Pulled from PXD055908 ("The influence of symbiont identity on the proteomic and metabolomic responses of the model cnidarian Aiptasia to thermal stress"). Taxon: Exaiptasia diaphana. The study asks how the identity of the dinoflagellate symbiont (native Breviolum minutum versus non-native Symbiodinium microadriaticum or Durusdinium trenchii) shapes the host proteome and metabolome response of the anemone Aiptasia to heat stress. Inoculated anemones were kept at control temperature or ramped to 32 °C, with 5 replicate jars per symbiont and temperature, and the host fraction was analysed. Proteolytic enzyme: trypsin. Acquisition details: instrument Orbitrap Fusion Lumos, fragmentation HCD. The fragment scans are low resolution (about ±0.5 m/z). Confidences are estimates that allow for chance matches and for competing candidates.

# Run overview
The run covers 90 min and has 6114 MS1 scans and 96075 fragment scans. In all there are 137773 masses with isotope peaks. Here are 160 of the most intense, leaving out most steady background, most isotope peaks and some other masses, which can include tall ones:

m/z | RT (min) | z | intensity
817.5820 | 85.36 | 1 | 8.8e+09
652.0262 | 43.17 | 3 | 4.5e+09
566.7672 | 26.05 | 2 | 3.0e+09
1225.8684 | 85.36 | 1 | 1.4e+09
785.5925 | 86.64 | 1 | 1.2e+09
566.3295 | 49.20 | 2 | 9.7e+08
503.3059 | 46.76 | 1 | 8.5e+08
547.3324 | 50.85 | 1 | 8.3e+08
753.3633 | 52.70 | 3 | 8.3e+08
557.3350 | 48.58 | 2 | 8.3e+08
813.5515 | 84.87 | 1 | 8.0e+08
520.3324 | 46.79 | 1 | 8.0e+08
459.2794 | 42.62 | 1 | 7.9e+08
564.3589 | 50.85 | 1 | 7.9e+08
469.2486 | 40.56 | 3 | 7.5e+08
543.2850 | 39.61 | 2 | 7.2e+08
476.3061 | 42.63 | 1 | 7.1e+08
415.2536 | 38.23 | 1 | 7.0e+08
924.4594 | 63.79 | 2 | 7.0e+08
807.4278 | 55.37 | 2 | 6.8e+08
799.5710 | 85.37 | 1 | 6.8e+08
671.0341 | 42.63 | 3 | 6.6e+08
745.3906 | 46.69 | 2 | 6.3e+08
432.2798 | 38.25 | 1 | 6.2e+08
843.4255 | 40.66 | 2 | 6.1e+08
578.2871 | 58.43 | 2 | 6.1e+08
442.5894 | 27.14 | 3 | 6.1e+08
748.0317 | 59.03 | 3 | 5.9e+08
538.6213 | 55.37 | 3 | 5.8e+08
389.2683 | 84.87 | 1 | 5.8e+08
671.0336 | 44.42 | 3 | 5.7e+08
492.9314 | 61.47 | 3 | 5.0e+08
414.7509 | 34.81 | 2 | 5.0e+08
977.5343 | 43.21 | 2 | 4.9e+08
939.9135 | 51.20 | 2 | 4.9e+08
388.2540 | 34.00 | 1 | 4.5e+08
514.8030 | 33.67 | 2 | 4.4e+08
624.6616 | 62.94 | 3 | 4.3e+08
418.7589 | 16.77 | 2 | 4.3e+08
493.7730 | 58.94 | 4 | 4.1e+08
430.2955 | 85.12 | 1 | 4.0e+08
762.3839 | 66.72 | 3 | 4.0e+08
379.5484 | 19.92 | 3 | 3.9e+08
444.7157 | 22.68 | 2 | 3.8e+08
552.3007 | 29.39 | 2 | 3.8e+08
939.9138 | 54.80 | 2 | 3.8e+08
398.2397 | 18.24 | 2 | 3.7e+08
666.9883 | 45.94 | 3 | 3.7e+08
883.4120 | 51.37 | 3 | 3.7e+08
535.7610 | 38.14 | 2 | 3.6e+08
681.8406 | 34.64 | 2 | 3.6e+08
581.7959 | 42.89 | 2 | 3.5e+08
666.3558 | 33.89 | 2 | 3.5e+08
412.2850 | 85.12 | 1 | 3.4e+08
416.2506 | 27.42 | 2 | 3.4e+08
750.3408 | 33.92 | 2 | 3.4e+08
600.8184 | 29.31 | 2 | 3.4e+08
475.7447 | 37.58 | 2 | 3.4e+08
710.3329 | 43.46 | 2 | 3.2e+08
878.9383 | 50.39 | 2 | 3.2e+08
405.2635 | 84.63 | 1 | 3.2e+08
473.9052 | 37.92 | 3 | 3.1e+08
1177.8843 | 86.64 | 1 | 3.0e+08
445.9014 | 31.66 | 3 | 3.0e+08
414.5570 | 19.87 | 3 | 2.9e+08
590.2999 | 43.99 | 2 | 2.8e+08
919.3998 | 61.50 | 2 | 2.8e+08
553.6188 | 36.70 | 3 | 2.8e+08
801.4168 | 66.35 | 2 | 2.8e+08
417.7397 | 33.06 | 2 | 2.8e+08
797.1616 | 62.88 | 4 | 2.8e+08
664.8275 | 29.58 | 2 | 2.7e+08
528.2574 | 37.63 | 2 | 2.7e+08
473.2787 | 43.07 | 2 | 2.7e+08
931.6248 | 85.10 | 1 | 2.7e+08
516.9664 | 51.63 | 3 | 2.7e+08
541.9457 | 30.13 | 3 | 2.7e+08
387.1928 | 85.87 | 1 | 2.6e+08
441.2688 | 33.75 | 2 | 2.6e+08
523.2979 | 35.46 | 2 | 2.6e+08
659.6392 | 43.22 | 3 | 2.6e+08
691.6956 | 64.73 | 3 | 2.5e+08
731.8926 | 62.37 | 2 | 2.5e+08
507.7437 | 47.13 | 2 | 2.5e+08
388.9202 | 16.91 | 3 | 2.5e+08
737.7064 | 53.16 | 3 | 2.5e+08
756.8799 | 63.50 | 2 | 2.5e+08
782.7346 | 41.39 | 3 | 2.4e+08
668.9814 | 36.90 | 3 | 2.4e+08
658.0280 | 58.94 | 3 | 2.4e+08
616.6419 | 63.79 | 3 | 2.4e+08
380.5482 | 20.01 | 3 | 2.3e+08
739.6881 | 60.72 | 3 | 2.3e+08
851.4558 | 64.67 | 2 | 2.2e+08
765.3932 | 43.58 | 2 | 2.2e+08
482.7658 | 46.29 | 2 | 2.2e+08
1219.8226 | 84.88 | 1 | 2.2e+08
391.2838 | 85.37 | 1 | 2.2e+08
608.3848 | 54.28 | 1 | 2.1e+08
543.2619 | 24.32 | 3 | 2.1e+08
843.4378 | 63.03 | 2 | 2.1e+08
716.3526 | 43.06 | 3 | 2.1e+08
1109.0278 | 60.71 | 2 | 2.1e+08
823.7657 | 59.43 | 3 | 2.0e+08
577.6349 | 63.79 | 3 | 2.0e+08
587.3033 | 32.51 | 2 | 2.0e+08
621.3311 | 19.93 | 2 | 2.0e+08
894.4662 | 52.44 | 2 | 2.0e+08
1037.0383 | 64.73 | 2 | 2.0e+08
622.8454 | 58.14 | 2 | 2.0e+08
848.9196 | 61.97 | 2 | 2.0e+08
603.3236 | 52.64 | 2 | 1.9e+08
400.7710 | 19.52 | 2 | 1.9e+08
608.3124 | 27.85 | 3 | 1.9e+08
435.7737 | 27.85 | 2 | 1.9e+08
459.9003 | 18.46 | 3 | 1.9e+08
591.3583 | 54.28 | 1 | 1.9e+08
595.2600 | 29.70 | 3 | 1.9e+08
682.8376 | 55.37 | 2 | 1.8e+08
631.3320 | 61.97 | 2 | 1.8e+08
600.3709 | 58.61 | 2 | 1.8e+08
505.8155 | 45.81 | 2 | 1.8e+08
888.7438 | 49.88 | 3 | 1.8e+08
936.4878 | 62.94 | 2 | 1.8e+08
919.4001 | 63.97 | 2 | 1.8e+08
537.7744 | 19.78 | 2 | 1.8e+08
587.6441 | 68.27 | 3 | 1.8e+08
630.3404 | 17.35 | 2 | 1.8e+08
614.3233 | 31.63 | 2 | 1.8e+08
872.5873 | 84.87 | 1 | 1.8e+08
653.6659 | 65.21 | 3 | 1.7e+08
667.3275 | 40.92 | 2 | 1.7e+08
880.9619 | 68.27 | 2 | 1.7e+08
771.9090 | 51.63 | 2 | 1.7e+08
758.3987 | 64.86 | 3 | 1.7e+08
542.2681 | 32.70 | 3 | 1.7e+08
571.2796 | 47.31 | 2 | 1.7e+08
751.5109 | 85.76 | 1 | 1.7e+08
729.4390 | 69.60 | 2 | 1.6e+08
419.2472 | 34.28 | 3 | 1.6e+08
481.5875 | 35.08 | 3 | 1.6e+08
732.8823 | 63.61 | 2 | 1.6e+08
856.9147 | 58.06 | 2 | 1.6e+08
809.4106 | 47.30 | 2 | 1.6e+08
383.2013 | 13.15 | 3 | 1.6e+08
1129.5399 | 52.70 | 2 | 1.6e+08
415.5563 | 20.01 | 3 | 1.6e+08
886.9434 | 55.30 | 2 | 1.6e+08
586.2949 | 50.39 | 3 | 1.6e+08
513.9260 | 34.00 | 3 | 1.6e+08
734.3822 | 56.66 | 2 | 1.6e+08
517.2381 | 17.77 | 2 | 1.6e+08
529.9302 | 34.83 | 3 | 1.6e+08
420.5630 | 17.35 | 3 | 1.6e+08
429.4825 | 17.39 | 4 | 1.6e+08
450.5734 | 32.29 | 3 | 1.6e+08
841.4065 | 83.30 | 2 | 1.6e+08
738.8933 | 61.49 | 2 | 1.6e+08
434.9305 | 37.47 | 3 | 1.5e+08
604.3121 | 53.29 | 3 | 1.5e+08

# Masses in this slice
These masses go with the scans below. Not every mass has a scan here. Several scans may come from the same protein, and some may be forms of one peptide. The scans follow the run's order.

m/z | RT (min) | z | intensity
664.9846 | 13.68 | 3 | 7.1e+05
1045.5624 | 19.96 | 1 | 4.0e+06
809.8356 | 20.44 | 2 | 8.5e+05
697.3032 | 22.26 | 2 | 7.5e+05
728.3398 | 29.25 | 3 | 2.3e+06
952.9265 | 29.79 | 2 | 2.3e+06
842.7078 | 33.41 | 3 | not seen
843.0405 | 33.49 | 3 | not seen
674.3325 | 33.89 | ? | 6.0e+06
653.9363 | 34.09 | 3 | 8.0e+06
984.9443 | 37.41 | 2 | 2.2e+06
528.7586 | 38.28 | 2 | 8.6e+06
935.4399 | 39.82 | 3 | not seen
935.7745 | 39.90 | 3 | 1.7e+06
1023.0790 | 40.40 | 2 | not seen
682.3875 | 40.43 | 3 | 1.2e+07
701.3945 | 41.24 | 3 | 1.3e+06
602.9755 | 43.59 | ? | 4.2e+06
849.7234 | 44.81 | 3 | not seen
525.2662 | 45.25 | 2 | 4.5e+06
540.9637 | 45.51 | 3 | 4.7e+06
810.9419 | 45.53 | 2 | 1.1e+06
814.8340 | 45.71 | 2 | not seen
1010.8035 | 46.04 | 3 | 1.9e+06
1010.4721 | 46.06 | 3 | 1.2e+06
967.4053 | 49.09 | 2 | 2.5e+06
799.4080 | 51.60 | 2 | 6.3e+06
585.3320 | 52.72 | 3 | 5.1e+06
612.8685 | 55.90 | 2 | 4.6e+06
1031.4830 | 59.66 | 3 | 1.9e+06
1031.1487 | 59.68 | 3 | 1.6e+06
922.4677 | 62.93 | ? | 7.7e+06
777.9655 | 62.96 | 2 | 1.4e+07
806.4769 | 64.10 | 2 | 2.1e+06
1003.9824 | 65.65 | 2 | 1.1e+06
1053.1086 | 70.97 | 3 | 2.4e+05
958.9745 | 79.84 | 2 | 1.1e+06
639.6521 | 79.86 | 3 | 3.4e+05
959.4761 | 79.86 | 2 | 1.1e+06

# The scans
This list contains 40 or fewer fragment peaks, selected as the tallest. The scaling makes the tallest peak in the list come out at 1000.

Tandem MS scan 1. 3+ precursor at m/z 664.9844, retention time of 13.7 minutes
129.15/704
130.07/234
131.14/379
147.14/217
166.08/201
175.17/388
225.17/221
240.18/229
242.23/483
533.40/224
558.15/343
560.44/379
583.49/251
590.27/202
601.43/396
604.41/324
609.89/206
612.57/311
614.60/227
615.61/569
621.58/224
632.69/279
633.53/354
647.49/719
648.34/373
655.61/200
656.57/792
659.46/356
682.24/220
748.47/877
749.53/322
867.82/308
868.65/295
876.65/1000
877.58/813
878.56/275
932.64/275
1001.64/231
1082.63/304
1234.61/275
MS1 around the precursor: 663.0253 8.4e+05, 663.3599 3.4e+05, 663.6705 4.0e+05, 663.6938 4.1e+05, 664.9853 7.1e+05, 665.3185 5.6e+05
Marked peaks:
mz,ion
876.65,y15^2+
748.47,y7
647.49,y6
242.23,b2
175.17,y1
560.44,y5
648.34,y6 isotope
659.46,prec-H2O^3+
749.53,y7 isotope
1234.61,y11
614.60,b10-H2O^2+
225.17,b2-NH3
682.24,y12^2+
Possible sequences:
#1 IQTC(cam)QKDNQETSGSIQR (confidence 99%)
From: Uncharacterized protein (A0A913YK56)

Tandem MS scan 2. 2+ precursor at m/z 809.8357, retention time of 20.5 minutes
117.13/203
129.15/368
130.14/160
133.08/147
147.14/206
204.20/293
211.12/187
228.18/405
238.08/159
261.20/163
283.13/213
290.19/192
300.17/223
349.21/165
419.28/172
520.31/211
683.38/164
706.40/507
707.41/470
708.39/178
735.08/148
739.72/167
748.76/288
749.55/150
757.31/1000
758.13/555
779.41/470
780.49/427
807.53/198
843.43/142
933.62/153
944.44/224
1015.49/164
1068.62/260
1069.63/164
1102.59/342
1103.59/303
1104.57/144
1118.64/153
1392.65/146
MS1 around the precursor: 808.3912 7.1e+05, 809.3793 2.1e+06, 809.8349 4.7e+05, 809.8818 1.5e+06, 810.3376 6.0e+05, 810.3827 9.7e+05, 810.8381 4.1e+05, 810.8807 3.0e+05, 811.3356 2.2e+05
Marked peaks:
mz,ion
228.18,b2
129.15,y1-H2O
1102.59,y9
1103.59,y9 isotope
944.44,y7
520.31,y4
147.14,y1
211.12,b2-NH3
1015.49,y8
683.38,y5
261.20,y2
843.43,y6
Possible sequences:
#1 VQC(cam)ESATC(cam)YC(cam)VNK (confidence 99%)
From: Uncharacterized protein (A0A913YK56)

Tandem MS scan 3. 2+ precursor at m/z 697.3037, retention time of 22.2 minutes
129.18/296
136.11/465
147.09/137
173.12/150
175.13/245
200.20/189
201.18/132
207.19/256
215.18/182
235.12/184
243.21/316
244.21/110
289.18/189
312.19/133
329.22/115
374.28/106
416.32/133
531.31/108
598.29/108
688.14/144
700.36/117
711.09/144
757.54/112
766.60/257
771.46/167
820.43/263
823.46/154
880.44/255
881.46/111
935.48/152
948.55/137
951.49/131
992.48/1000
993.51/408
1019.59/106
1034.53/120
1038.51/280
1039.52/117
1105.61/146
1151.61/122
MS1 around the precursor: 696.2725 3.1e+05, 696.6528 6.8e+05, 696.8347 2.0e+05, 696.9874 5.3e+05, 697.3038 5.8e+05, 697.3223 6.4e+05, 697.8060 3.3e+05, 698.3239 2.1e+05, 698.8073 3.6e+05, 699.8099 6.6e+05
Marked peaks:
mz,ion
992.48,y8
993.51,y8 isotope
820.43,y6
175.13,b2 or y1
289.18,b3
935.48,y7
1105.61,y9
147.09,a2
416.32,y3
531.31,y4
374.28,a4
Possible sequences:
#1 SSNIGDC(cam)EDLQR (confidence 99%)
From: Uncharacterized protein (A0A913YK56)

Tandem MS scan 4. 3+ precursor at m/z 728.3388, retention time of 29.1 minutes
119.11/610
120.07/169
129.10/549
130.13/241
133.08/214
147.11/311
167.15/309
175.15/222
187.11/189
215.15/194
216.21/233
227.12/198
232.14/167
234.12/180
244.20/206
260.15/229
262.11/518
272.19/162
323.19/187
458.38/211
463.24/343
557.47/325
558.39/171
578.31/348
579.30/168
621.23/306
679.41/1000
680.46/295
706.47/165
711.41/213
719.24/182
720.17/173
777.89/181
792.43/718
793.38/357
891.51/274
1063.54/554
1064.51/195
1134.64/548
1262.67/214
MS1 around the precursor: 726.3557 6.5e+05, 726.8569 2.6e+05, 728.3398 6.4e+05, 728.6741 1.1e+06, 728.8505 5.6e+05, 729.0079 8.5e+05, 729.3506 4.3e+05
Marked peaks:
mz,ion
679.41,y5
792.43,y6
1063.54,y9
793.38,y6 isotope
578.31,y4
463.24,y3
557.47,b5
680.46,y5 isotope
891.51,y7
216.21,b2
175.15,y1
458.38,b4
1064.51,y9 isotope
579.30,y4 isotope
232.14,y3^2+
Possible sequences:
#1 SKELVTC(cam)SSQGDVLTDC(cam)QR (confidence 99%)
From: Uncharacterized protein (A0A913YK56)

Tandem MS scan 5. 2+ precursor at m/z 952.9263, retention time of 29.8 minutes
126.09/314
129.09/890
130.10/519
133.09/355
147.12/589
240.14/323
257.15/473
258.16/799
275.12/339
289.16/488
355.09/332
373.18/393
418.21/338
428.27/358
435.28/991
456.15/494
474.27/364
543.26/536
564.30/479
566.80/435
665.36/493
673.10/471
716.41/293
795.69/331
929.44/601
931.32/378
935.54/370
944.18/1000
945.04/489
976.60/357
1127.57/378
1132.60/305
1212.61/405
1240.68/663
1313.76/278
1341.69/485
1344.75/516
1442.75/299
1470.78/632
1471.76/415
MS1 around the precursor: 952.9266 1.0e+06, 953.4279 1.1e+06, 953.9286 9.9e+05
Marked peaks:
mz,ion
944.18,prec-H2O^2+
435.28,y3
129.09,y1-H2O
1240.68,b12
1470.78,b14
929.44,b9
147.12,y1
543.26,b6-H2O
1344.75,y11
456.15,b5-H2O
665.36,y5
1341.69,b13
564.30,y4
257.15,y2-H2O
673.10,y11^2+
566.80,y9^2+
1471.76,b14 isotope
373.18,b4
1127.57,b11
474.27,b5
976.60,y8
275.12,y2
355.09,b4-H2O
795.69,y14^2+
1132.60,y9
1442.75,a14
716.41,y12^2+
1313.76,a13
Possible sequences:
#1 C(pyrocam)ATGTSPDRPTLTEC(cam)QK (confidence 70%)
#2 other (confidence 30%)
From: Uncharacterized protein (A0A913YK56), if the peptide is right

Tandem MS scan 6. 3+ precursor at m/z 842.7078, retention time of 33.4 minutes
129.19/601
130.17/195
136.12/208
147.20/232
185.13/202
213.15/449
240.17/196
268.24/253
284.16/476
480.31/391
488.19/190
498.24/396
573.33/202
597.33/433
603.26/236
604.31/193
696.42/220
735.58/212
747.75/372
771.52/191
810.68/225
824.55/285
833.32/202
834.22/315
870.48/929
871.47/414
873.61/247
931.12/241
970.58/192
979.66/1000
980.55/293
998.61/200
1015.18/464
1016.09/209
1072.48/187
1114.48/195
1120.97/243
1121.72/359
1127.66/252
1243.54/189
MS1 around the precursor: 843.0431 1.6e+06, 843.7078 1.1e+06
Marked peaks:
mz,ion
979.66,y16^2+
870.48,y7
129.19,y1-H2O
284.16,y2
1015.18,y17^2+
871.47,y7 isotope
498.24,b5
480.31,b5-H2O
747.75,y19^3+
268.24,b3-H2O
1127.66,y9
873.61,y14^2+
1120.97,y19^2+
931.12,y15^2+
147.20,y1
573.33,y4
998.61,y8
970.58,y16-H2O^2+
1072.48,y18^2+
Possible sequences:
#1 ATLPDAPDC(cam)DDIDEKPTVC(cam)EHK (confidence 99%)
From: Uncharacterized protein (A0A913YK56)

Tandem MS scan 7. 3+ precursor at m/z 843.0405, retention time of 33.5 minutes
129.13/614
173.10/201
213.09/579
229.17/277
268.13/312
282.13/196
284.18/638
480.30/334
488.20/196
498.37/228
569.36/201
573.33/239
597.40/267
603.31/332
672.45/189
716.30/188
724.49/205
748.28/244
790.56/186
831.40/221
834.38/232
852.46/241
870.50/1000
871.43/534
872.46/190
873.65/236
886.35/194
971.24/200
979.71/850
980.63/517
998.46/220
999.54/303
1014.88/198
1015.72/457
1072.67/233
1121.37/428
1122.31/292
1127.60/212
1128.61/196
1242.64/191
Marked peaks:
mz,ion
870.50,y7
979.71,y16^2+
284.18,y2
129.13,y1-H2O
871.43,y7 isotope
1121.37,y19^2+
480.30,b5-H2O
852.46,y7-H2O
573.33,y4
873.65,y14^2+
1072.67,y18^2+
498.37,b5
998.46,y8
1127.60,y9
569.36,b6
173.10,b2
1014.88,y17^2+
1242.64,y10
672.45,y5
Possible sequences:
#1 ATLPDAPDC(cam)DDIDEKPTVC(cam)EHK via the M+1 peak (confidence 99%)
From: Uncharacterized protein (A0A913YK56)

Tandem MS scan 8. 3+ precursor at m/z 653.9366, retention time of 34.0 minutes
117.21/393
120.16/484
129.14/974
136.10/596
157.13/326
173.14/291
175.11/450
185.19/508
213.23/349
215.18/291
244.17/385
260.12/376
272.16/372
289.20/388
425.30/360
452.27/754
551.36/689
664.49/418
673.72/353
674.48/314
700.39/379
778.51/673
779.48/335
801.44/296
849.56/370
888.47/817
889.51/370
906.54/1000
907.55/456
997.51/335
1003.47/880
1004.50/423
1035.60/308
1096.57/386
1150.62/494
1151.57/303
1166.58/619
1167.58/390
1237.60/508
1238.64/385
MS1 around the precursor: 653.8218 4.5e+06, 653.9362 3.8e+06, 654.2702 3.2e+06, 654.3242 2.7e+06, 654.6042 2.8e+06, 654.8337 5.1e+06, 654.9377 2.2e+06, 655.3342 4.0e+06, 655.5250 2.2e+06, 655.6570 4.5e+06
Marked peaks:
mz,ion
1003.47,y8
888.47,y7
1166.58,y9
136.10,imm Y
1237.60,y10
120.16,imm F
175.11,y1
1004.50,y8 isotope
1167.58,y9 isotope
289.20,a3
1238.64,y10 isotope
700.39,y5
260.12,b2
889.51,y7 isotope
425.30,y3
213.23,y3^2+
157.13,y1-H2O
801.44,y6
Possible sequences:
#1 VC(cam)GSDGFAYDSTC(cam)DLHR (confidence 99%)
From: Uncharacterized protein (A0A913YK56)

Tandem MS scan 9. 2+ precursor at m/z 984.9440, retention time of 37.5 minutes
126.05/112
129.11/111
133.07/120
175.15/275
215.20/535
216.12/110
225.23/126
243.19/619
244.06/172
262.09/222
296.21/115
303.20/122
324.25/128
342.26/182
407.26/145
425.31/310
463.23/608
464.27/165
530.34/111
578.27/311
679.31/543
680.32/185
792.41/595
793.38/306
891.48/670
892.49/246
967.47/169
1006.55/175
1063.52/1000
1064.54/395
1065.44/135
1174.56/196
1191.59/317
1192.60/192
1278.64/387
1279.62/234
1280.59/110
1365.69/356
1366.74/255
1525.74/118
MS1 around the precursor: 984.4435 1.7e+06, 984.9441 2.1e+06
Marked peaks:
mz,ion
1063.52,y9
891.48,y7
243.19,b2
463.23,y3
792.41,y6
679.31,y5
215.20,a2
1064.54,y9 isotope
1278.64,y11
1365.69,y12
1191.59,y10
578.27,y4
425.31,b4-H2O
793.38,y6 isotope
175.15,y1
1366.74,y12 isotope
892.49,y7 isotope
1279.62,y11 isotope
1174.56,y10-NH3
1192.60,y10 isotope
680.32,y5 isotope
342.26,b3
1006.55,y8
464.27,y3 isotope
324.25,b3-H2O
225.23,b2-H2O
303.20,y2
1525.74,y13
Possible sequences:
#1 ELVTC(cam)SSQGDVLTDC(cam)QR via the M+1 peak (confidence 99%)
From: Uncharacterized protein (A0A913YK56)

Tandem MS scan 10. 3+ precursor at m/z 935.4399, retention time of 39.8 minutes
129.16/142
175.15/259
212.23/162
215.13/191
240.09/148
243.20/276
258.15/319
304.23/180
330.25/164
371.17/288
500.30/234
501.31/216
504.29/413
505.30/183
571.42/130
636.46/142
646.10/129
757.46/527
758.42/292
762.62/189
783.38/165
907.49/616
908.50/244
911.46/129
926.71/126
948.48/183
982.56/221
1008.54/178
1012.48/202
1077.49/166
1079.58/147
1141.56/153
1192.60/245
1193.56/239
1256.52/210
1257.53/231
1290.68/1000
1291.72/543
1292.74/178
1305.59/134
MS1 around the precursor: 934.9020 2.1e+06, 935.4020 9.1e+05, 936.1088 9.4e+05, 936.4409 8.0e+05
Marked peaks:
mz,ion
1290.68,y11
907.49,y7
1291.72,y11 isotope
757.46,b7
504.29,y4-H2O
258.15,b2
758.42,b7 isotope
371.17,b3
175.15,y1
908.50,y7 isotope
1193.56,y10
500.30,b4
1257.53,b11
982.56,b9
1008.54,y8
240.09,b2-H2O
1079.58,y9
571.42,b5
646.10,y11^2+
Possible sequences:
#1 TRIEAGEPQC(cam)DSAVPNATPC(cam)QIAYR (confidence 99%)
From: Uncharacterized protein (A0A913YK56)

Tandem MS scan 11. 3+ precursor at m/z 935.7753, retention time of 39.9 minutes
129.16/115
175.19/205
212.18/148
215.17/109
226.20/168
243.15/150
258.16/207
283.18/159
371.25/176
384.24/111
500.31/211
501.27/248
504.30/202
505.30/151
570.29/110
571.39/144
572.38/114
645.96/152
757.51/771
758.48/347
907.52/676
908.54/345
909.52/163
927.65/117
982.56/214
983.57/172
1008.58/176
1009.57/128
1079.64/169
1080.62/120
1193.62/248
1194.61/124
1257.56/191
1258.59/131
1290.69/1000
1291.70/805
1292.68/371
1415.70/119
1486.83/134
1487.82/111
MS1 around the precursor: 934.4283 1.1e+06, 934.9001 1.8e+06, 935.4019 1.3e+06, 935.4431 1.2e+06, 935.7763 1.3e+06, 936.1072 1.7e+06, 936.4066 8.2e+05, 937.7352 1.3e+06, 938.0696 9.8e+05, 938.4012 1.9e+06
Marked peaks:
mz,ion
1290.69,y11
1291.70,y11 isotope
757.51,b7
907.52,y7
758.48,b7 isotope
908.54,y7 isotope
1193.62,y10
982.56,b9
500.31,b4
258.16,b2
175.19,y1
504.30,y4-H2O
1257.56,b11
371.25,b3
1008.58,y8
1079.64,y9
645.96,y11^2+
571.39,b5
1258.59,b11 isotope
1009.57,y8 isotope
1194.61,y10 isotope
1080.62,y9 isotope
1415.70,b13
Possible sequences:
#1 TRIEAGEPQC(cam)DSAVPNATPC(cam)QIAYR via the M+1 peak (confidence 99%)
From: Uncharacterized protein (A0A913YK56)

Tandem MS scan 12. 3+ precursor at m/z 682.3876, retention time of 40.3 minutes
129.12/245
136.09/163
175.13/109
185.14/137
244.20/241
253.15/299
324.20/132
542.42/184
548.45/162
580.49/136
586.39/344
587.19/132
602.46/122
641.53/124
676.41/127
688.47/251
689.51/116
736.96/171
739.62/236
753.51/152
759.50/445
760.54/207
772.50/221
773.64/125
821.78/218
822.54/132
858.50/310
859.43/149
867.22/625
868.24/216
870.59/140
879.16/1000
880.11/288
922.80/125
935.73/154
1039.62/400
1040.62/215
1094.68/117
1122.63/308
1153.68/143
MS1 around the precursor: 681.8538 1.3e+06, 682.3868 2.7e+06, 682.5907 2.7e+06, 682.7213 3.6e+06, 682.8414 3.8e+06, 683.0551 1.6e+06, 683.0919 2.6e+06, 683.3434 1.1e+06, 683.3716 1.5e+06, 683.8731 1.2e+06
Marked peaks:
mz,ion
867.22,y17^2+
1039.62,y10
739.62,y14^2+
772.50,y7
821.78,b17^2+
1040.62,y10 isotope
1153.68,y11
185.14,b2
676.41,prec-H2O^3+
773.64,y7 isotope
641.53,y12^2+
602.46,y5
175.13,y1
Possible sequences:
#1 LAQPGTPVKNPGLGLQAVER (confidence 99%)
From: Uncharacterized protein (A0A913YK56)

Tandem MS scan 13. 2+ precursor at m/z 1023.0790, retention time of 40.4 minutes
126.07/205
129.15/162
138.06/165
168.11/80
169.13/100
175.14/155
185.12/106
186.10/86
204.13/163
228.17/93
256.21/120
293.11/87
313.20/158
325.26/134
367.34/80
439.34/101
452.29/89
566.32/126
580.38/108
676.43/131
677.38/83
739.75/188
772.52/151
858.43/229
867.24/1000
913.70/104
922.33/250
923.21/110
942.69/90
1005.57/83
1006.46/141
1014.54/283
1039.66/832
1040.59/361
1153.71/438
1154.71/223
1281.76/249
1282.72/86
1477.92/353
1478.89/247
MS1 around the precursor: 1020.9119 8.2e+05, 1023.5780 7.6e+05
The same neutral mass as scan 12, at another charge and at about the same time. Shared peaks include scan 12's b2, y1, y7, y10, y11, y14^2+ and y17^2+.
Marked peaks:
mz,ion
867.24,y17^2+
1039.66,y10
1153.71,y11
1040.59,y10 isotope
1477.92,y14
1281.76,y12
1478.89,y14 isotope
1154.71,y11 isotope
739.75,y14^2+
313.20,b3
175.14,y1
772.52,y7
1006.46,b10
185.12,b2
439.34,a5
942.69,y9
1282.72,y12 isotope
168.11,b2-NH3
Possible sequences:
#1 LAQPGTPVKNPGLGLQAVER (confidence 99%)
From: Uncharacterized protein (A0A913YK56)

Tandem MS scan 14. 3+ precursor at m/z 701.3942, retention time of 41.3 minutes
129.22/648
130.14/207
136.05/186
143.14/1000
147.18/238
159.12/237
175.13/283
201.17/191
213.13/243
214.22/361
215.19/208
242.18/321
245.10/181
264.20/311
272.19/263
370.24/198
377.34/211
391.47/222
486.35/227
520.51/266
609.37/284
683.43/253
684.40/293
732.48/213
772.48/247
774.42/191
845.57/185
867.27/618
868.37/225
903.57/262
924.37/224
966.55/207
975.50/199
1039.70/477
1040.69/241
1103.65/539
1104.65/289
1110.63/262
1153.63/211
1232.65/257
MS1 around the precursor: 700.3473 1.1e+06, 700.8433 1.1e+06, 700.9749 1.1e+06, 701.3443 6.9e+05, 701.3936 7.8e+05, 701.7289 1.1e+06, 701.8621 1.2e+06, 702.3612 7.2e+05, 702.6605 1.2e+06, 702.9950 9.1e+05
Marked peaks:
mz,ion
143.14,a1
867.27,y17^2+
1039.70,y10
214.22,a2
242.18,b2
609.37,b12^2+
175.13,y1
520.51,y10^2+
772.48,y7
1040.69,y10 isotope
1153.63,y11
966.55,y19^2+
370.24,b3
Possible sequences:
#1 (cam)-LAQPGTPVKNPGLGLQAVER (confidence 40%)
#2 other (confidence 60%)
From: Uncharacterized protein (A0A913YK56), if the peptide is right

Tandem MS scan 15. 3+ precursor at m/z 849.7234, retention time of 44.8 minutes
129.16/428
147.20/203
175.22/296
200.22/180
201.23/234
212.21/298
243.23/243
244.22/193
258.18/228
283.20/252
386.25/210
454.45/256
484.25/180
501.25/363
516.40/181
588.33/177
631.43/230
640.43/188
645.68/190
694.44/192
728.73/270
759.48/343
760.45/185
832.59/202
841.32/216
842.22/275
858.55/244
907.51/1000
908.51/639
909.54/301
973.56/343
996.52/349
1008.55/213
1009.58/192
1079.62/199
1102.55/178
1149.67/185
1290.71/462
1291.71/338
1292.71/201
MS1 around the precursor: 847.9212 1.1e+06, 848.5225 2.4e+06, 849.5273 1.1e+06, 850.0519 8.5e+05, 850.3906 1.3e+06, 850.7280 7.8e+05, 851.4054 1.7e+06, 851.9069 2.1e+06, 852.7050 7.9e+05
Compared with scan 10, the neutral mass is about 257.15 Da lighter. Shared peaks include scan 10's y1, y7, y8, y9 and y11. Shifted by that mass: that scan's b4 to 243.23 (b2 here).
Marked peaks:
mz,ion
907.51,y7
908.51,y7 isotope
1290.71,y11
1291.71,y11 isotope
175.22,y1
454.45,y7^2+
243.23,b2
1008.55,y8
1079.62,y9
Possible sequences:
#1 IEAGEPQC(cam)DSAVPNATPC(cam)QIAYR (confidence 90%)
From: Uncharacterized protein (A0A913YK56)

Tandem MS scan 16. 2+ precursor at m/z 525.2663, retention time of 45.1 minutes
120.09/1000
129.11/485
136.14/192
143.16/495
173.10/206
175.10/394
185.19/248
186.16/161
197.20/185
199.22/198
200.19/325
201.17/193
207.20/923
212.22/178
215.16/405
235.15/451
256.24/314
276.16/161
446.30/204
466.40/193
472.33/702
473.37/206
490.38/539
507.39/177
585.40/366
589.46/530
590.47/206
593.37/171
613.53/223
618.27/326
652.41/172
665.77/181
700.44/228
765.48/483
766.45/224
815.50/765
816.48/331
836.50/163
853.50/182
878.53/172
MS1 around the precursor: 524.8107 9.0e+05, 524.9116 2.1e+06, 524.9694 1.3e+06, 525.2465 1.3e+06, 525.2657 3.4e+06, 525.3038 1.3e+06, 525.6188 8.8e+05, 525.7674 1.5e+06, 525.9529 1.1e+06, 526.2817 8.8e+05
Marked peaks:
mz,ion
120.09,imm F
207.20,a2
815.50,y7
472.33,y4
235.15,b2
175.10,y1
585.40,y5
816.48,y7 isotope
700.44,y6
473.37,y4 isotope
Possible sequences:
#1 SFDDLPSIR (confidence 99%)
From: Uncharacterized protein (A0A913YK56)

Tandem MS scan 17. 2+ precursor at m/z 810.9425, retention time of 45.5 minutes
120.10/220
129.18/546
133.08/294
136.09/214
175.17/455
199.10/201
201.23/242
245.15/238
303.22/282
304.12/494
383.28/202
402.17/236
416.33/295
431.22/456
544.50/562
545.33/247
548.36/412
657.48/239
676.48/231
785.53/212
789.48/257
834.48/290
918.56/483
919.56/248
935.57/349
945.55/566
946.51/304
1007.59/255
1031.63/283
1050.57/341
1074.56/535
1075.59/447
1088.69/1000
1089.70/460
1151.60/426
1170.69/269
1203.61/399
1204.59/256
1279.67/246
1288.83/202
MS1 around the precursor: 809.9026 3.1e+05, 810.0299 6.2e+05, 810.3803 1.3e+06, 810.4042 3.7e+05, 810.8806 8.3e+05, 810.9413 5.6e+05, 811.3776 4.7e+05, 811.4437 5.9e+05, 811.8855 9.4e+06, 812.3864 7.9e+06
Marked peaks:
mz,ion
1088.69,y9
945.55,b9
918.56,y7
1089.70,y9 isotope
175.17,y1
548.36,y4
946.51,b9 isotope
1031.63,y8
1170.69,b11
789.48,y6
919.56,y7 isotope
402.17,b4-H2O
676.48,y5
136.09,imm Y
1288.83,y11
Possible sequences:
#1 TAC(cam)SIGIEIKPLYR (confidence 99%)
From: Uncharacterized protein (A0A913YK56)

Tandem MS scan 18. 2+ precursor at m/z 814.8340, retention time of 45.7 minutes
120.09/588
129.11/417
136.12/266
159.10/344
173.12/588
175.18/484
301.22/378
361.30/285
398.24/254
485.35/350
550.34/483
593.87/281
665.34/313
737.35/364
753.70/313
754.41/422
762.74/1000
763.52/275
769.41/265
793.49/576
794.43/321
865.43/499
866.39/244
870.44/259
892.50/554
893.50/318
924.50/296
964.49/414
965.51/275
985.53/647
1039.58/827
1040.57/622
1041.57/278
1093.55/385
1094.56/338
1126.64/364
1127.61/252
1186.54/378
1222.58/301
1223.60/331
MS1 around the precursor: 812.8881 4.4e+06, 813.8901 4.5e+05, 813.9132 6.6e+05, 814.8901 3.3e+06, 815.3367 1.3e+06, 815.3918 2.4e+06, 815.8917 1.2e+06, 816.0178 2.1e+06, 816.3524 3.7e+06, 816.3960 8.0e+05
Marked peaks:
mz,ion
173.12,b2
120.09,imm F
892.50,b8
865.43,y6
175.18,y1
964.49,y7
1093.55,y8
737.35,y5
159.10,imm W
1094.56,y8 isotope
893.50,b8 isotope
665.34,b6
1222.58,y9
361.30,y2
965.51,y7 isotope
866.39,y6 isotope
Possible sequences:
#1 DGSFEEVQC(cam)SEWR (confidence 98%)
From: Uncharacterized protein (A0A913YK56)

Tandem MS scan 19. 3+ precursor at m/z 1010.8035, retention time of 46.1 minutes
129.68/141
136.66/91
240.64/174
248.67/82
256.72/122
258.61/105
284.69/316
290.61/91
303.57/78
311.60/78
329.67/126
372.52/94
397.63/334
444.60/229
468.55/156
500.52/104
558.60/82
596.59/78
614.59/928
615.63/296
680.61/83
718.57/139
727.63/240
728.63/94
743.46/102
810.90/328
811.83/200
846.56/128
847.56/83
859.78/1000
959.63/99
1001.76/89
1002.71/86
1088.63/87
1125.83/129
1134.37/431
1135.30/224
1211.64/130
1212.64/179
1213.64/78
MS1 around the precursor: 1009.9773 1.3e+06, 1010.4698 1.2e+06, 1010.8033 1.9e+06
Marked peaks:
mz,ion
1134.37,y19^2+
444.60,y4
718.57,y6
846.56,y7
959.63,y8
1088.63,y9
847.56,y7 isotope
558.60,y5
Possible sequences:
#1 LSGVGSYVPNC(cam)KQDGSYEEIQC(cam)NPVTK via the M+1 peak (confidence 80%)
#2 LSGVGSYVPN(deam)C(cam)KQDGSYEEIQC(cam)NPVTK (confidence 10%)
From: Uncharacterized protein (A0A913YK56)

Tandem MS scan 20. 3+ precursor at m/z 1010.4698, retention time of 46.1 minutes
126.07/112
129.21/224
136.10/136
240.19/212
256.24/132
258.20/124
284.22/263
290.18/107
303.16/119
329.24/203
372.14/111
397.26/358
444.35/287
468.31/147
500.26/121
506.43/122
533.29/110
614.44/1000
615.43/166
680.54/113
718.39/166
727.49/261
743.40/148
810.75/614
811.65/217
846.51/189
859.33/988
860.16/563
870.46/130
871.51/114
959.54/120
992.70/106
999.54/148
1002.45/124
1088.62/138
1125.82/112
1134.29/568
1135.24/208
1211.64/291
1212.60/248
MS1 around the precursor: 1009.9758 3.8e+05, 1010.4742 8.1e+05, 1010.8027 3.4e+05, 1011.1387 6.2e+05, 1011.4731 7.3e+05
Marked peaks:
mz,ion
1134.29,y19^2+
444.35,y4
129.21,y1-H2O
240.19,b3-H2O
329.24,y3-H2O or a4
846.51,y7
718.39,y6
1088.62,y9
136.10,imm Y
258.20,b3
959.54,y8
Possible sequences:
#1 LSGVGSYVPNC(cam)KQDGSYEEIQC(cam)NPVTK (confidence 90%)
From: Uncharacterized protein (A0A913YK56)

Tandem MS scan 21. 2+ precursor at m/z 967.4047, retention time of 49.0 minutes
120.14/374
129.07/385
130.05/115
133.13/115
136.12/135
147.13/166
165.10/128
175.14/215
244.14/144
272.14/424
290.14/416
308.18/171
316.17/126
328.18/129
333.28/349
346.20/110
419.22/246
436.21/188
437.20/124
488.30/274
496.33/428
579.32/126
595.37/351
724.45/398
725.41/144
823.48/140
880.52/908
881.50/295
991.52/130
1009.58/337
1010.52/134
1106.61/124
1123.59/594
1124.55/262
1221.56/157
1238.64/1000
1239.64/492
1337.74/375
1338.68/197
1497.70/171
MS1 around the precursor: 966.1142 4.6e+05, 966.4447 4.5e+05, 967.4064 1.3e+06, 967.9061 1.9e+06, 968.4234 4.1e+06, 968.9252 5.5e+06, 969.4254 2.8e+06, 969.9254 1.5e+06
Marked peaks:
mz,ion
1238.64,y11
880.52,y8
1123.59,y10
1239.64,y11 isotope
496.33,y4
272.14,b2-H2O
290.14,b2
724.45,y6
1337.74,y12
120.14,imm F
595.37,y5
333.28,y3
1009.58,y9
881.50,y8 isotope
1124.55,y10 isotope
419.22,b3-H2O
175.14,y1
1338.68,y12 isotope
1497.70,y13
1221.56,y11-NH3
725.41,y6 isotope
823.48,y7
136.12,imm Y
1010.52,y9 isotope
991.52,y9-H2O
316.17,y3-NH3
579.32,b4-H2O
1106.61,y10-NH3
437.20,b3
Possible sequences:
#1 EC(cam)FC(cam)VDNEGVEVYGTR (confidence 99%)
From: Uncharacterized protein (A0A913YK56)

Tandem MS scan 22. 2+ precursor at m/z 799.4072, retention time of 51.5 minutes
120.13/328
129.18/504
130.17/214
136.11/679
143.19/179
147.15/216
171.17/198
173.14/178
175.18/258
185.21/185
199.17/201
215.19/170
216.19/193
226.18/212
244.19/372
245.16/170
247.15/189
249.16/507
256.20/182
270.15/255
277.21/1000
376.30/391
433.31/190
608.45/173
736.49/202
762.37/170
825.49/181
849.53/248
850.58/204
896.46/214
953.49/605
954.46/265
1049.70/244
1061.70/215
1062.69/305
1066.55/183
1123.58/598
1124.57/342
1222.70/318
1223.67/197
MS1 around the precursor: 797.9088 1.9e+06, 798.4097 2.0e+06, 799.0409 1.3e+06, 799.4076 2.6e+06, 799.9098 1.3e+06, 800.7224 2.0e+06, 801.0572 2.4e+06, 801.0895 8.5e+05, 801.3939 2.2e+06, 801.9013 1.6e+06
Marked peaks:
mz,ion
277.21,b2
136.11,imm Y
953.49,y9
1123.58,y11
249.16,a2
129.18,y1-H2O
376.30,b3
1124.57,y11 isotope
1222.70,y12
954.46,y9 isotope
147.15,y1
896.46,y8
1223.67,y12 isotope
1066.55,y10
825.49,y7
Possible sequences:
#1 IYVVGIGAYDEEAAK (confidence 99%)
From: Uncharacterized protein (A0A913YK56)

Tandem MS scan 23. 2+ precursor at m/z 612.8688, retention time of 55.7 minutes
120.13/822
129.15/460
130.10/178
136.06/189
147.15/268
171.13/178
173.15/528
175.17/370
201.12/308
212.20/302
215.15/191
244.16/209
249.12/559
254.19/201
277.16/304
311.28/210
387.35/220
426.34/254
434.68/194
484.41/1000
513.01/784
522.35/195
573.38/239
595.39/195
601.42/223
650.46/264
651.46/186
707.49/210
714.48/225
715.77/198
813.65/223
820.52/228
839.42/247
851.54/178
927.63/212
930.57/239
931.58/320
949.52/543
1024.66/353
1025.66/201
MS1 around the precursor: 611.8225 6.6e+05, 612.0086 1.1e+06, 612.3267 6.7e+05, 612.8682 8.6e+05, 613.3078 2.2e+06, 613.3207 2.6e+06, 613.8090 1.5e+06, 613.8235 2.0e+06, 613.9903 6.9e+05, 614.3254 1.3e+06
Marked peaks:
mz,ion
513.01,y9^2+
173.15,a2
129.15,y1-H2O
1024.66,y9
201.12,b2
147.15,y1
714.48,y6
601.42,y5
813.65,y7
927.63,y8
244.16,y2-NH3
1025.66,y9 isotope
851.54,b8
Possible sequences:
#1 TVPNVINLLNK (confidence 98%)
From: Uncharacterized protein (A0A913YK56)

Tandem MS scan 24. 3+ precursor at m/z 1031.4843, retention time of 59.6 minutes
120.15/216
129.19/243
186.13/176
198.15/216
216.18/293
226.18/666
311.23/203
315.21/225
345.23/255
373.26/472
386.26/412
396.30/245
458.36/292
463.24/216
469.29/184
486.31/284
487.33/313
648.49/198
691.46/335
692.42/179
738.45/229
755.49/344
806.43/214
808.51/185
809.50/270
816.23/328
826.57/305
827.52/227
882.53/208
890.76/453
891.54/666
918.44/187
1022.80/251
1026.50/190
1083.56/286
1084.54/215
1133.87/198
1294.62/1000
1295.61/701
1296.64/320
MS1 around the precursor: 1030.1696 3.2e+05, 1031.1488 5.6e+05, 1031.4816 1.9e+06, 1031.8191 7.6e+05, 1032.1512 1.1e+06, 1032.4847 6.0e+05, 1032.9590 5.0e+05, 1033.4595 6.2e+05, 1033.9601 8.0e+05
Marked peaks:
mz,ion
1294.62,y11
1295.61,y11 isotope
890.76,y15^2+ or b18-H2O^2+
386.26,b4
755.49,b8
691.46,y5
826.57,b9
216.18,b2
1083.56,y9
809.50,b9-NH3
738.45,b8-NH3
315.21,b3
120.15,imm F
198.15,b2-H2O
463.24,y3
1084.54,y9 isotope
806.43,y6
1133.87,y20^2+
1026.50,y8
808.51,b9-H2O
692.42,y5 isotope
Possible sequences:
#1 SQVALANAAPGAFIPQC(cam)TPNGGYDEVQC(cam)R via the M+1 peak (confidence 95%)
From: Uncharacterized protein (A0A913YK56)

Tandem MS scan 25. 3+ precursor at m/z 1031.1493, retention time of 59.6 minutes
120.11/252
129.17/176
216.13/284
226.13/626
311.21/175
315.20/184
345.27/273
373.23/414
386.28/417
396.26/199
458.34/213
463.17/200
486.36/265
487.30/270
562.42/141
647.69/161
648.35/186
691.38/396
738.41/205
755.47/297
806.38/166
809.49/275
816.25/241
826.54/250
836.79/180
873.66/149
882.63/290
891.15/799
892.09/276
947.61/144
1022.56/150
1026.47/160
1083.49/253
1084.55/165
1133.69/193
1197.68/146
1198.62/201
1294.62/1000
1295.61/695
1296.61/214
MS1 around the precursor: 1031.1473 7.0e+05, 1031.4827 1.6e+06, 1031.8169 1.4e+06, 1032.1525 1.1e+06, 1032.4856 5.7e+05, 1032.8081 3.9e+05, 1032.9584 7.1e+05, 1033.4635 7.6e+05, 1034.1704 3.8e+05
Marked peaks:
mz,ion
1294.62,y11
891.15,y15^2+
1295.61,y11 isotope
386.28,b4
691.38,y5
755.47,b8
216.13,b2
809.49,b9-NH3
1083.49,y9
120.11,imm F
826.54,b9
738.41,b8-NH3
1198.62,b13
463.17,y3
1133.69,y20^2+
315.20,b3
806.38,y6
1084.55,y9 isotope
647.69,b14-H2O^2+ or y11^2+
1026.47,y8
1197.68,y10
947.61,y16^2+
562.42,y4
Possible sequences:
#1 SQVALANAAPGAFIPQC(cam)TPNGGYDEVQC(cam)R (confidence 99%)
From: Uncharacterized protein (A0A913YK56)

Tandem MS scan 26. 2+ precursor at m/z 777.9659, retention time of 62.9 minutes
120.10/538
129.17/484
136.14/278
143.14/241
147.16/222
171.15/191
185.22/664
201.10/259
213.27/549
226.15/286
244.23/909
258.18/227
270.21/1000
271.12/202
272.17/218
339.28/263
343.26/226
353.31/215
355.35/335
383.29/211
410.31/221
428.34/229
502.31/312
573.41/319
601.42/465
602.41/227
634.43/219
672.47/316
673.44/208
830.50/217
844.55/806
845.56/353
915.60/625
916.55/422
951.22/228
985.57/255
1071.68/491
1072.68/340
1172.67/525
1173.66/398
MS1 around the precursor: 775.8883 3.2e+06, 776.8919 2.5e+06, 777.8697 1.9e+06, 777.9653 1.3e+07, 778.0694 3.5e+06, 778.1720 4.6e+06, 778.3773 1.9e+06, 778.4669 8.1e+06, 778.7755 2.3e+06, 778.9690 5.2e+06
Marked peaks:
mz,ion
270.21,b3
244.23,y2
844.55,y8
185.22,a2
915.60,y9
213.27,b2
1172.67,y12
1071.68,y11
129.17,y1-H2O
916.55,y9 isotope
1173.66,y12 isotope
845.56,y8 isotope
1072.68,y11 isotope
355.35,a4
226.15,y2-H2O
136.14,imm Y
343.26,y3
147.16,y1
634.43,y6
383.29,b4
Possible sequences:
#1 VLGLTGVAPIGAYVPK (confidence 99%)
From: Uncharacterized protein (A0A913YK56)

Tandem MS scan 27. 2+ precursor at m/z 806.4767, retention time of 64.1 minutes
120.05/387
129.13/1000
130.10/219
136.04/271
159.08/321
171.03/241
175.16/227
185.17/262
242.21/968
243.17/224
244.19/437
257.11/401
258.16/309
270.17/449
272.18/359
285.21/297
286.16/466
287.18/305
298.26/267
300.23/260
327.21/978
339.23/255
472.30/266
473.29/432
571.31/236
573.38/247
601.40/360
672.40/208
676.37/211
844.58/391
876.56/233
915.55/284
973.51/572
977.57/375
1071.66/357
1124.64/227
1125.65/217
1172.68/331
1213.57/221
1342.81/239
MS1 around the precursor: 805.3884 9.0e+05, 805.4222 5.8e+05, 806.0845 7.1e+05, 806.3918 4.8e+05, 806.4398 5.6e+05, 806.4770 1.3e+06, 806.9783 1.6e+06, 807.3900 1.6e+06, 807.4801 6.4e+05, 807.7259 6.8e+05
Marked peaks:
mz,ion
129.13,a1
327.21,b3
242.21,a2
270.17,b2
244.19,y2
844.58,y8
1071.66,y11
1172.68,y12
915.55,y9
136.04,imm Y
1342.81,y14
Possible sequences:
#1 (cam)-VLGLTGVAPIGAYVPK (confidence 35%)
#2 other (confidence 65%)
From: Uncharacterized protein (A0A913YK56), if the peptide is right

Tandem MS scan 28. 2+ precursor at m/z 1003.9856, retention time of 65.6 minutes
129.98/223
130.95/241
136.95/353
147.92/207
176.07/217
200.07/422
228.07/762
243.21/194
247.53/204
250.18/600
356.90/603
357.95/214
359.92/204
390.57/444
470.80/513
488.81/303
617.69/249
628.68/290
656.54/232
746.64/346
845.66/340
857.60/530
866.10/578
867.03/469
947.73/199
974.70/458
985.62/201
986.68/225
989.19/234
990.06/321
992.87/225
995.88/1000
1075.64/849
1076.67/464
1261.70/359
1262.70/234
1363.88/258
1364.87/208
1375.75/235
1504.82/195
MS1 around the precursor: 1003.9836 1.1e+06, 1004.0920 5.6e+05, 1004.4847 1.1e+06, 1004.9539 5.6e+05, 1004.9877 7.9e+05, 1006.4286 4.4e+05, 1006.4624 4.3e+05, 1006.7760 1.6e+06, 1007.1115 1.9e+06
Marked peaks:
mz,ion
1075.64,y9
866.10,y14^2+
1076.67,y9 isotope
974.70,y8
1261.70,y10 or b10
746.64,y6 or b6
845.66,y7
617.69,y5
1375.75,y11
947.73,y15^2+
1504.82,y12
Possible sequences:
#1 IYPEENWTEVEEEIVK (confidence 95%)
From: Uncharacterized protein (A0A913YK56)

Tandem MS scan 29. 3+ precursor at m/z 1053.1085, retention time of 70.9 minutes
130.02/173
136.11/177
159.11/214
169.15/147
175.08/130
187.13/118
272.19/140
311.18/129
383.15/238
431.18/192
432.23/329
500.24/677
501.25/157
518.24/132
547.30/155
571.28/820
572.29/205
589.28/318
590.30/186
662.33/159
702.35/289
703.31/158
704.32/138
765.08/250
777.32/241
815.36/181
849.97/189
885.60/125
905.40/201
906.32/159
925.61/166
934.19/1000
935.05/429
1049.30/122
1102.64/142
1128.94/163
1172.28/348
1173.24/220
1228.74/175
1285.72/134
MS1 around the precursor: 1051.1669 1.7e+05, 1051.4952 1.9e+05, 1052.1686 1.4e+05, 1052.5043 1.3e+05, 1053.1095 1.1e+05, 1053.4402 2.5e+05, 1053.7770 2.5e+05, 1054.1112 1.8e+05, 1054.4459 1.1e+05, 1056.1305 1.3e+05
Marked peaks:
mz,ion
934.19,y16^2+
571.28,b5-H2O
500.24,b4-H2O
1172.28,y20^2+
432.23,y3
589.28,b5
702.35,b6
765.08,y12^2+
777.32,y6
159.11,imm W
572.29,b5-H2O isotope
905.40,y7
431.18,b3
849.97,y14^2+
815.36,b7
136.11,imm Y
1228.74,y21^2+
1128.94,y19^2+
662.33,y5
703.31,b6 isotope
501.25,b4-H2O isotope
547.30,y4
272.19,y2
518.24,b4
175.08,y1
885.60,y15^2+
Possible sequences:
#1 C(pyrocam)TWSALLSC(cam)NDPAGIYNSC(cam)VKDDDC(cam)PR (confidence 55%)
#2 other (confidence 45%)
From: Uncharacterized protein (A0A913YK56), if the peptide is right

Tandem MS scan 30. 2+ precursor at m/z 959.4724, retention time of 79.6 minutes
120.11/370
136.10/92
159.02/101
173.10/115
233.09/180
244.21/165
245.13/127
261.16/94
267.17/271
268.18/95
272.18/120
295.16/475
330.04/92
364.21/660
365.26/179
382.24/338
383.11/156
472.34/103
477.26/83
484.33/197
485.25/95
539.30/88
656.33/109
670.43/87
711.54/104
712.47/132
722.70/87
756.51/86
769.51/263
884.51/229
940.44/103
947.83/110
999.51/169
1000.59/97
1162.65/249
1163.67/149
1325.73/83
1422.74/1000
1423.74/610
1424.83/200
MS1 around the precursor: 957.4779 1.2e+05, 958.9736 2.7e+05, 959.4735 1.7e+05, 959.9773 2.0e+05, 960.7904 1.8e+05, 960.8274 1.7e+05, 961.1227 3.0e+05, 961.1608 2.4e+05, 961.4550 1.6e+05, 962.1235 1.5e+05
Marked peaks:
mz,ion
1422.74,y12
364.21,b3-H2O
1423.74,y12 isotope
295.16,b2
382.24,b3
267.17,a2
769.51,y7
1162.65,y10
884.51,y8
484.33,y4
365.26,b3-H2O isotope
999.51,y9
1163.67,y10 isotope
272.18,y2
656.33,y6
1000.59,y9 isotope
136.10,imm Y
1325.73,y11
477.26,b4-H2O
Possible sequences:
#1 FFSIPYYDDLGDLVPR via the M+1 peak (confidence 99%)
From: Uncharacterized protein (A0A913YK56)

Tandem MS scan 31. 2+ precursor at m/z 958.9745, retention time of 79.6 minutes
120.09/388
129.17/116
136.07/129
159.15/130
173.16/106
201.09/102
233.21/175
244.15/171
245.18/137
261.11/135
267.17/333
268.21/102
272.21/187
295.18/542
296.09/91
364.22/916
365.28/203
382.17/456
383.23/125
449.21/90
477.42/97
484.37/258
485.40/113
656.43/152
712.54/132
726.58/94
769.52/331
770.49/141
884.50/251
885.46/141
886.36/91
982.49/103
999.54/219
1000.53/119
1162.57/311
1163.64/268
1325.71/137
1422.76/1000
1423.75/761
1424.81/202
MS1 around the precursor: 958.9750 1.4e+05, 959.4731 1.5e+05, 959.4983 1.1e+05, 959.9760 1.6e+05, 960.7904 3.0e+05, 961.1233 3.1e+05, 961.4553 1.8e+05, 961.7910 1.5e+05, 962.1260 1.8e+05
Marked peaks:
mz,ion
1422.76,y12
364.22,b3-H2O
1423.75,y12 isotope
295.18,b2
382.17,b3
267.17,a2
769.52,y7
1162.57,y10
1163.64,y10 isotope
484.37,y4
884.50,y8
999.54,y9
365.28,b3-H2O isotope
272.21,y2
656.43,y6
770.49,y7 isotope
885.46,y8 isotope
1325.71,y11
136.07,imm Y
383.23,b3 isotope
1000.53,y9 isotope
485.40,y4 isotope
982.49,y9-NH3
477.42,b4-H2O
Possible sequences:
#1 FFSIPYYDDLGDLVPR (confidence 99%)
From: Uncharacterized protein (A0A913YK56)

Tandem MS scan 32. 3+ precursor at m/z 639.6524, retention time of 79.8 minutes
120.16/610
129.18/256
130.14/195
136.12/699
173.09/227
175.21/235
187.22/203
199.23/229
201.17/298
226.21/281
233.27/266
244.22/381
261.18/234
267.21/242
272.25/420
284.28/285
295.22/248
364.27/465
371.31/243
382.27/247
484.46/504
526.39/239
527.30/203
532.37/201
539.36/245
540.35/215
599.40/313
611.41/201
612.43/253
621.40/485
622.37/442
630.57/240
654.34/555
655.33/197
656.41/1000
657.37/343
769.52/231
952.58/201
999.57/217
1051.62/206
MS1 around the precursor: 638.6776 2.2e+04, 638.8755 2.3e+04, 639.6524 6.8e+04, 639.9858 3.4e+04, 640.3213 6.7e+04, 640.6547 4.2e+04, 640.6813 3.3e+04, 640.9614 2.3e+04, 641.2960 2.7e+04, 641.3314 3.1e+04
Same neutral mass as scan 31, in a different charge state and at about the same time. Shared peaks include scan 31's b2, b3, y2, y4, y6, y7 and y9.
Marked peaks:
mz,ion
656.41,y6
136.12,imm Y
120.16,imm F
654.34,y11-H2O^2+
484.46,y4
364.27,b3-H2O
272.25,y2
657.37,y6 isotope
599.40,y5
295.22,b2
382.27,b3
371.31,y3
267.21,a2
175.21,y1
769.52,y7
999.57,y9
Possible sequences:
#1 FFSIPYYDDLGDLVPR (confidence 99%)
From: Uncharacterized protein (A0A913YK56)

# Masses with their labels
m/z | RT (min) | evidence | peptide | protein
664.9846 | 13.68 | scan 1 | IQTC(cam)QKDNQETSGSIQR | Uncharacterized protein (A0A913YK56)
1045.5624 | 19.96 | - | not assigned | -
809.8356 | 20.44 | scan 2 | VQC(cam)ESATC(cam)YC(cam)VNK | Uncharacterized protein (A0A913YK56)
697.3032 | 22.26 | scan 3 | SSNIGDC(cam)EDLQR | Uncharacterized protein (A0A913YK56)
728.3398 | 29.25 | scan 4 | SKELVTC(cam)SSQGDVLTDC(cam)QR | Uncharacterized protein (A0A913YK56)
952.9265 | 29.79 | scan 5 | C(pyrocam)ATGTSPDRPTLTEC(cam)QK (uncertain) | Uncharacterized protein (A0A913YK56), if the peptide is right
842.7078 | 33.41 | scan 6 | ATLPDAPDC(cam)DDIDEKPTVC(cam)EHK | Uncharacterized protein (A0A913YK56)
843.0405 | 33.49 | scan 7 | ATLPDAPDC(cam)DDIDEKPTVC(cam)EHK via the M+1 peak | Uncharacterized protein (A0A913YK56)
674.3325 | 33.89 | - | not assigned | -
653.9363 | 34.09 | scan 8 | VC(cam)GSDGFAYDSTC(cam)DLHR | Uncharacterized protein (A0A913YK56)
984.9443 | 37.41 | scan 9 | ELVTC(cam)SSQGDVLTDC(cam)QR via the M+1 peak | Uncharacterized protein (A0A913YK56)
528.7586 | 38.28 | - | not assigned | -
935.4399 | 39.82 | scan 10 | TRIEAGEPQC(cam)DSAVPNATPC(cam)QIAYR | Uncharacterized protein (A0A913YK56)
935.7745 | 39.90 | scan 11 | TRIEAGEPQC(cam)DSAVPNATPC(cam)QIAYR via the M+1 peak | Uncharacterized protein (A0A913YK56)
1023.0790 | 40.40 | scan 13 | LAQPGTPVKNPGLGLQAVER | Uncharacterized protein (A0A913YK56)
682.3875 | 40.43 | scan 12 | LAQPGTPVKNPGLGLQAVER | Uncharacterized protein (A0A913YK56)
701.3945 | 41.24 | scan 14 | (cam)-LAQPGTPVKNPGLGLQAVER (only a guess) | Uncharacterized protein (A0A913YK56), if the peptide is right
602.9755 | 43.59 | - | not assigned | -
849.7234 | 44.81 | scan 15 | IEAGEPQC(cam)DSAVPNATPC(cam)QIAYR | Uncharacterized protein (A0A913YK56)
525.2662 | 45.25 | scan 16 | SFDDLPSIR | Uncharacterized protein (A0A913YK56)
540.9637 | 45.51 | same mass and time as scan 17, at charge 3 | TAC(cam)SIGIEIKPLYR | Uncharacterized protein (A0A913YK56)
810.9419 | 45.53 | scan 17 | TAC(cam)SIGIEIKPLYR | Uncharacterized protein (A0A913YK56)
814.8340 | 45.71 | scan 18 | DGSFEEVQC(cam)SEWR | Uncharacterized protein (A0A913YK56)
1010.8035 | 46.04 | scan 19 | LSGVGSYVPNC(cam)KQDGSYEEIQC(cam)NPVTK via the M+1 peak (uncertain) | Uncharacterized protein (A0A913YK56)
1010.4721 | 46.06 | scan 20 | LSGVGSYVPNC(cam)KQDGSYEEIQC(cam)NPVTK | Uncharacterized protein (A0A913YK56)
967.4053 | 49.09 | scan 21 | EC(cam)FC(cam)VDNEGVEVYGTR | Uncharacterized protein (A0A913YK56)
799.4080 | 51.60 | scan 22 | IYVVGIGAYDEEAAK | Uncharacterized protein (A0A913YK56)
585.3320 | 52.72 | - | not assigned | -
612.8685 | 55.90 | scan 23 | TVPNVINLLNK | Uncharacterized protein (A0A913YK56)
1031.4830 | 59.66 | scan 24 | SQVALANAAPGAFIPQC(cam)TPNGGYDEVQC(cam)R via the M+1 peak | Uncharacterized protein (A0A913YK56)
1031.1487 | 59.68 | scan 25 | SQVALANAAPGAFIPQC(cam)TPNGGYDEVQC(cam)R | Uncharacterized protein (A0A913YK56)
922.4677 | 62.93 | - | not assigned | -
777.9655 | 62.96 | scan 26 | VLGLTGVAPIGAYVPK | Uncharacterized protein (A0A913YK56)
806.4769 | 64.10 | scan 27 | (cam)-VLGLTGVAPIGAYVPK (only a guess) | Uncharacterized protein (A0A913YK56), if the peptide is right
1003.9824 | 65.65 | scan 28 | IYPEENWTEVEEEIVK | Uncharacterized protein (A0A913YK56)
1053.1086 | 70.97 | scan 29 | C(pyrocam)TWSALLSC(cam)NDPAGIYNSC(cam)VKDDDC(cam)PR (uncertain) | Uncharacterized protein (A0A913YK56), if the peptide is right
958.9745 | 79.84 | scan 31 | FFSIPYYDDLGDLVPR | Uncharacterized protein (A0A913YK56)
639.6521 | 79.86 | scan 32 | FFSIPYYDDLGDLVPR | Uncharacterized protein (A0A913YK56)
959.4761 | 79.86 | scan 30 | FFSIPYYDDLGDLVPR via the M+1 peak | Uncharacterized protein (A0A913YK56)

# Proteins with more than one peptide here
- Scans 1, 2, 3, 4, 6, 7, 8, 9, 10, 11, 12, 13, 15, 16, 17, 18, 19, 20, 21, 22, 23, 24, 25, 26, 28, 30, 31 and 32: 21 peptides of Uncharacterized protein (A0A913YK56). These scans cover residues 136-166, 334-345, 554-562, 613-653, 1248-1274, 1728-1743, 1754-1770, 2244-2259, 2375-2385, 2388-2407, 2455-2469, 2477-2492, 2542-2554, 2572-2590, 2618-2630 and 2640-2690 of its 11210 residues. Scans 5, 14, 27 and 29 may belong here too.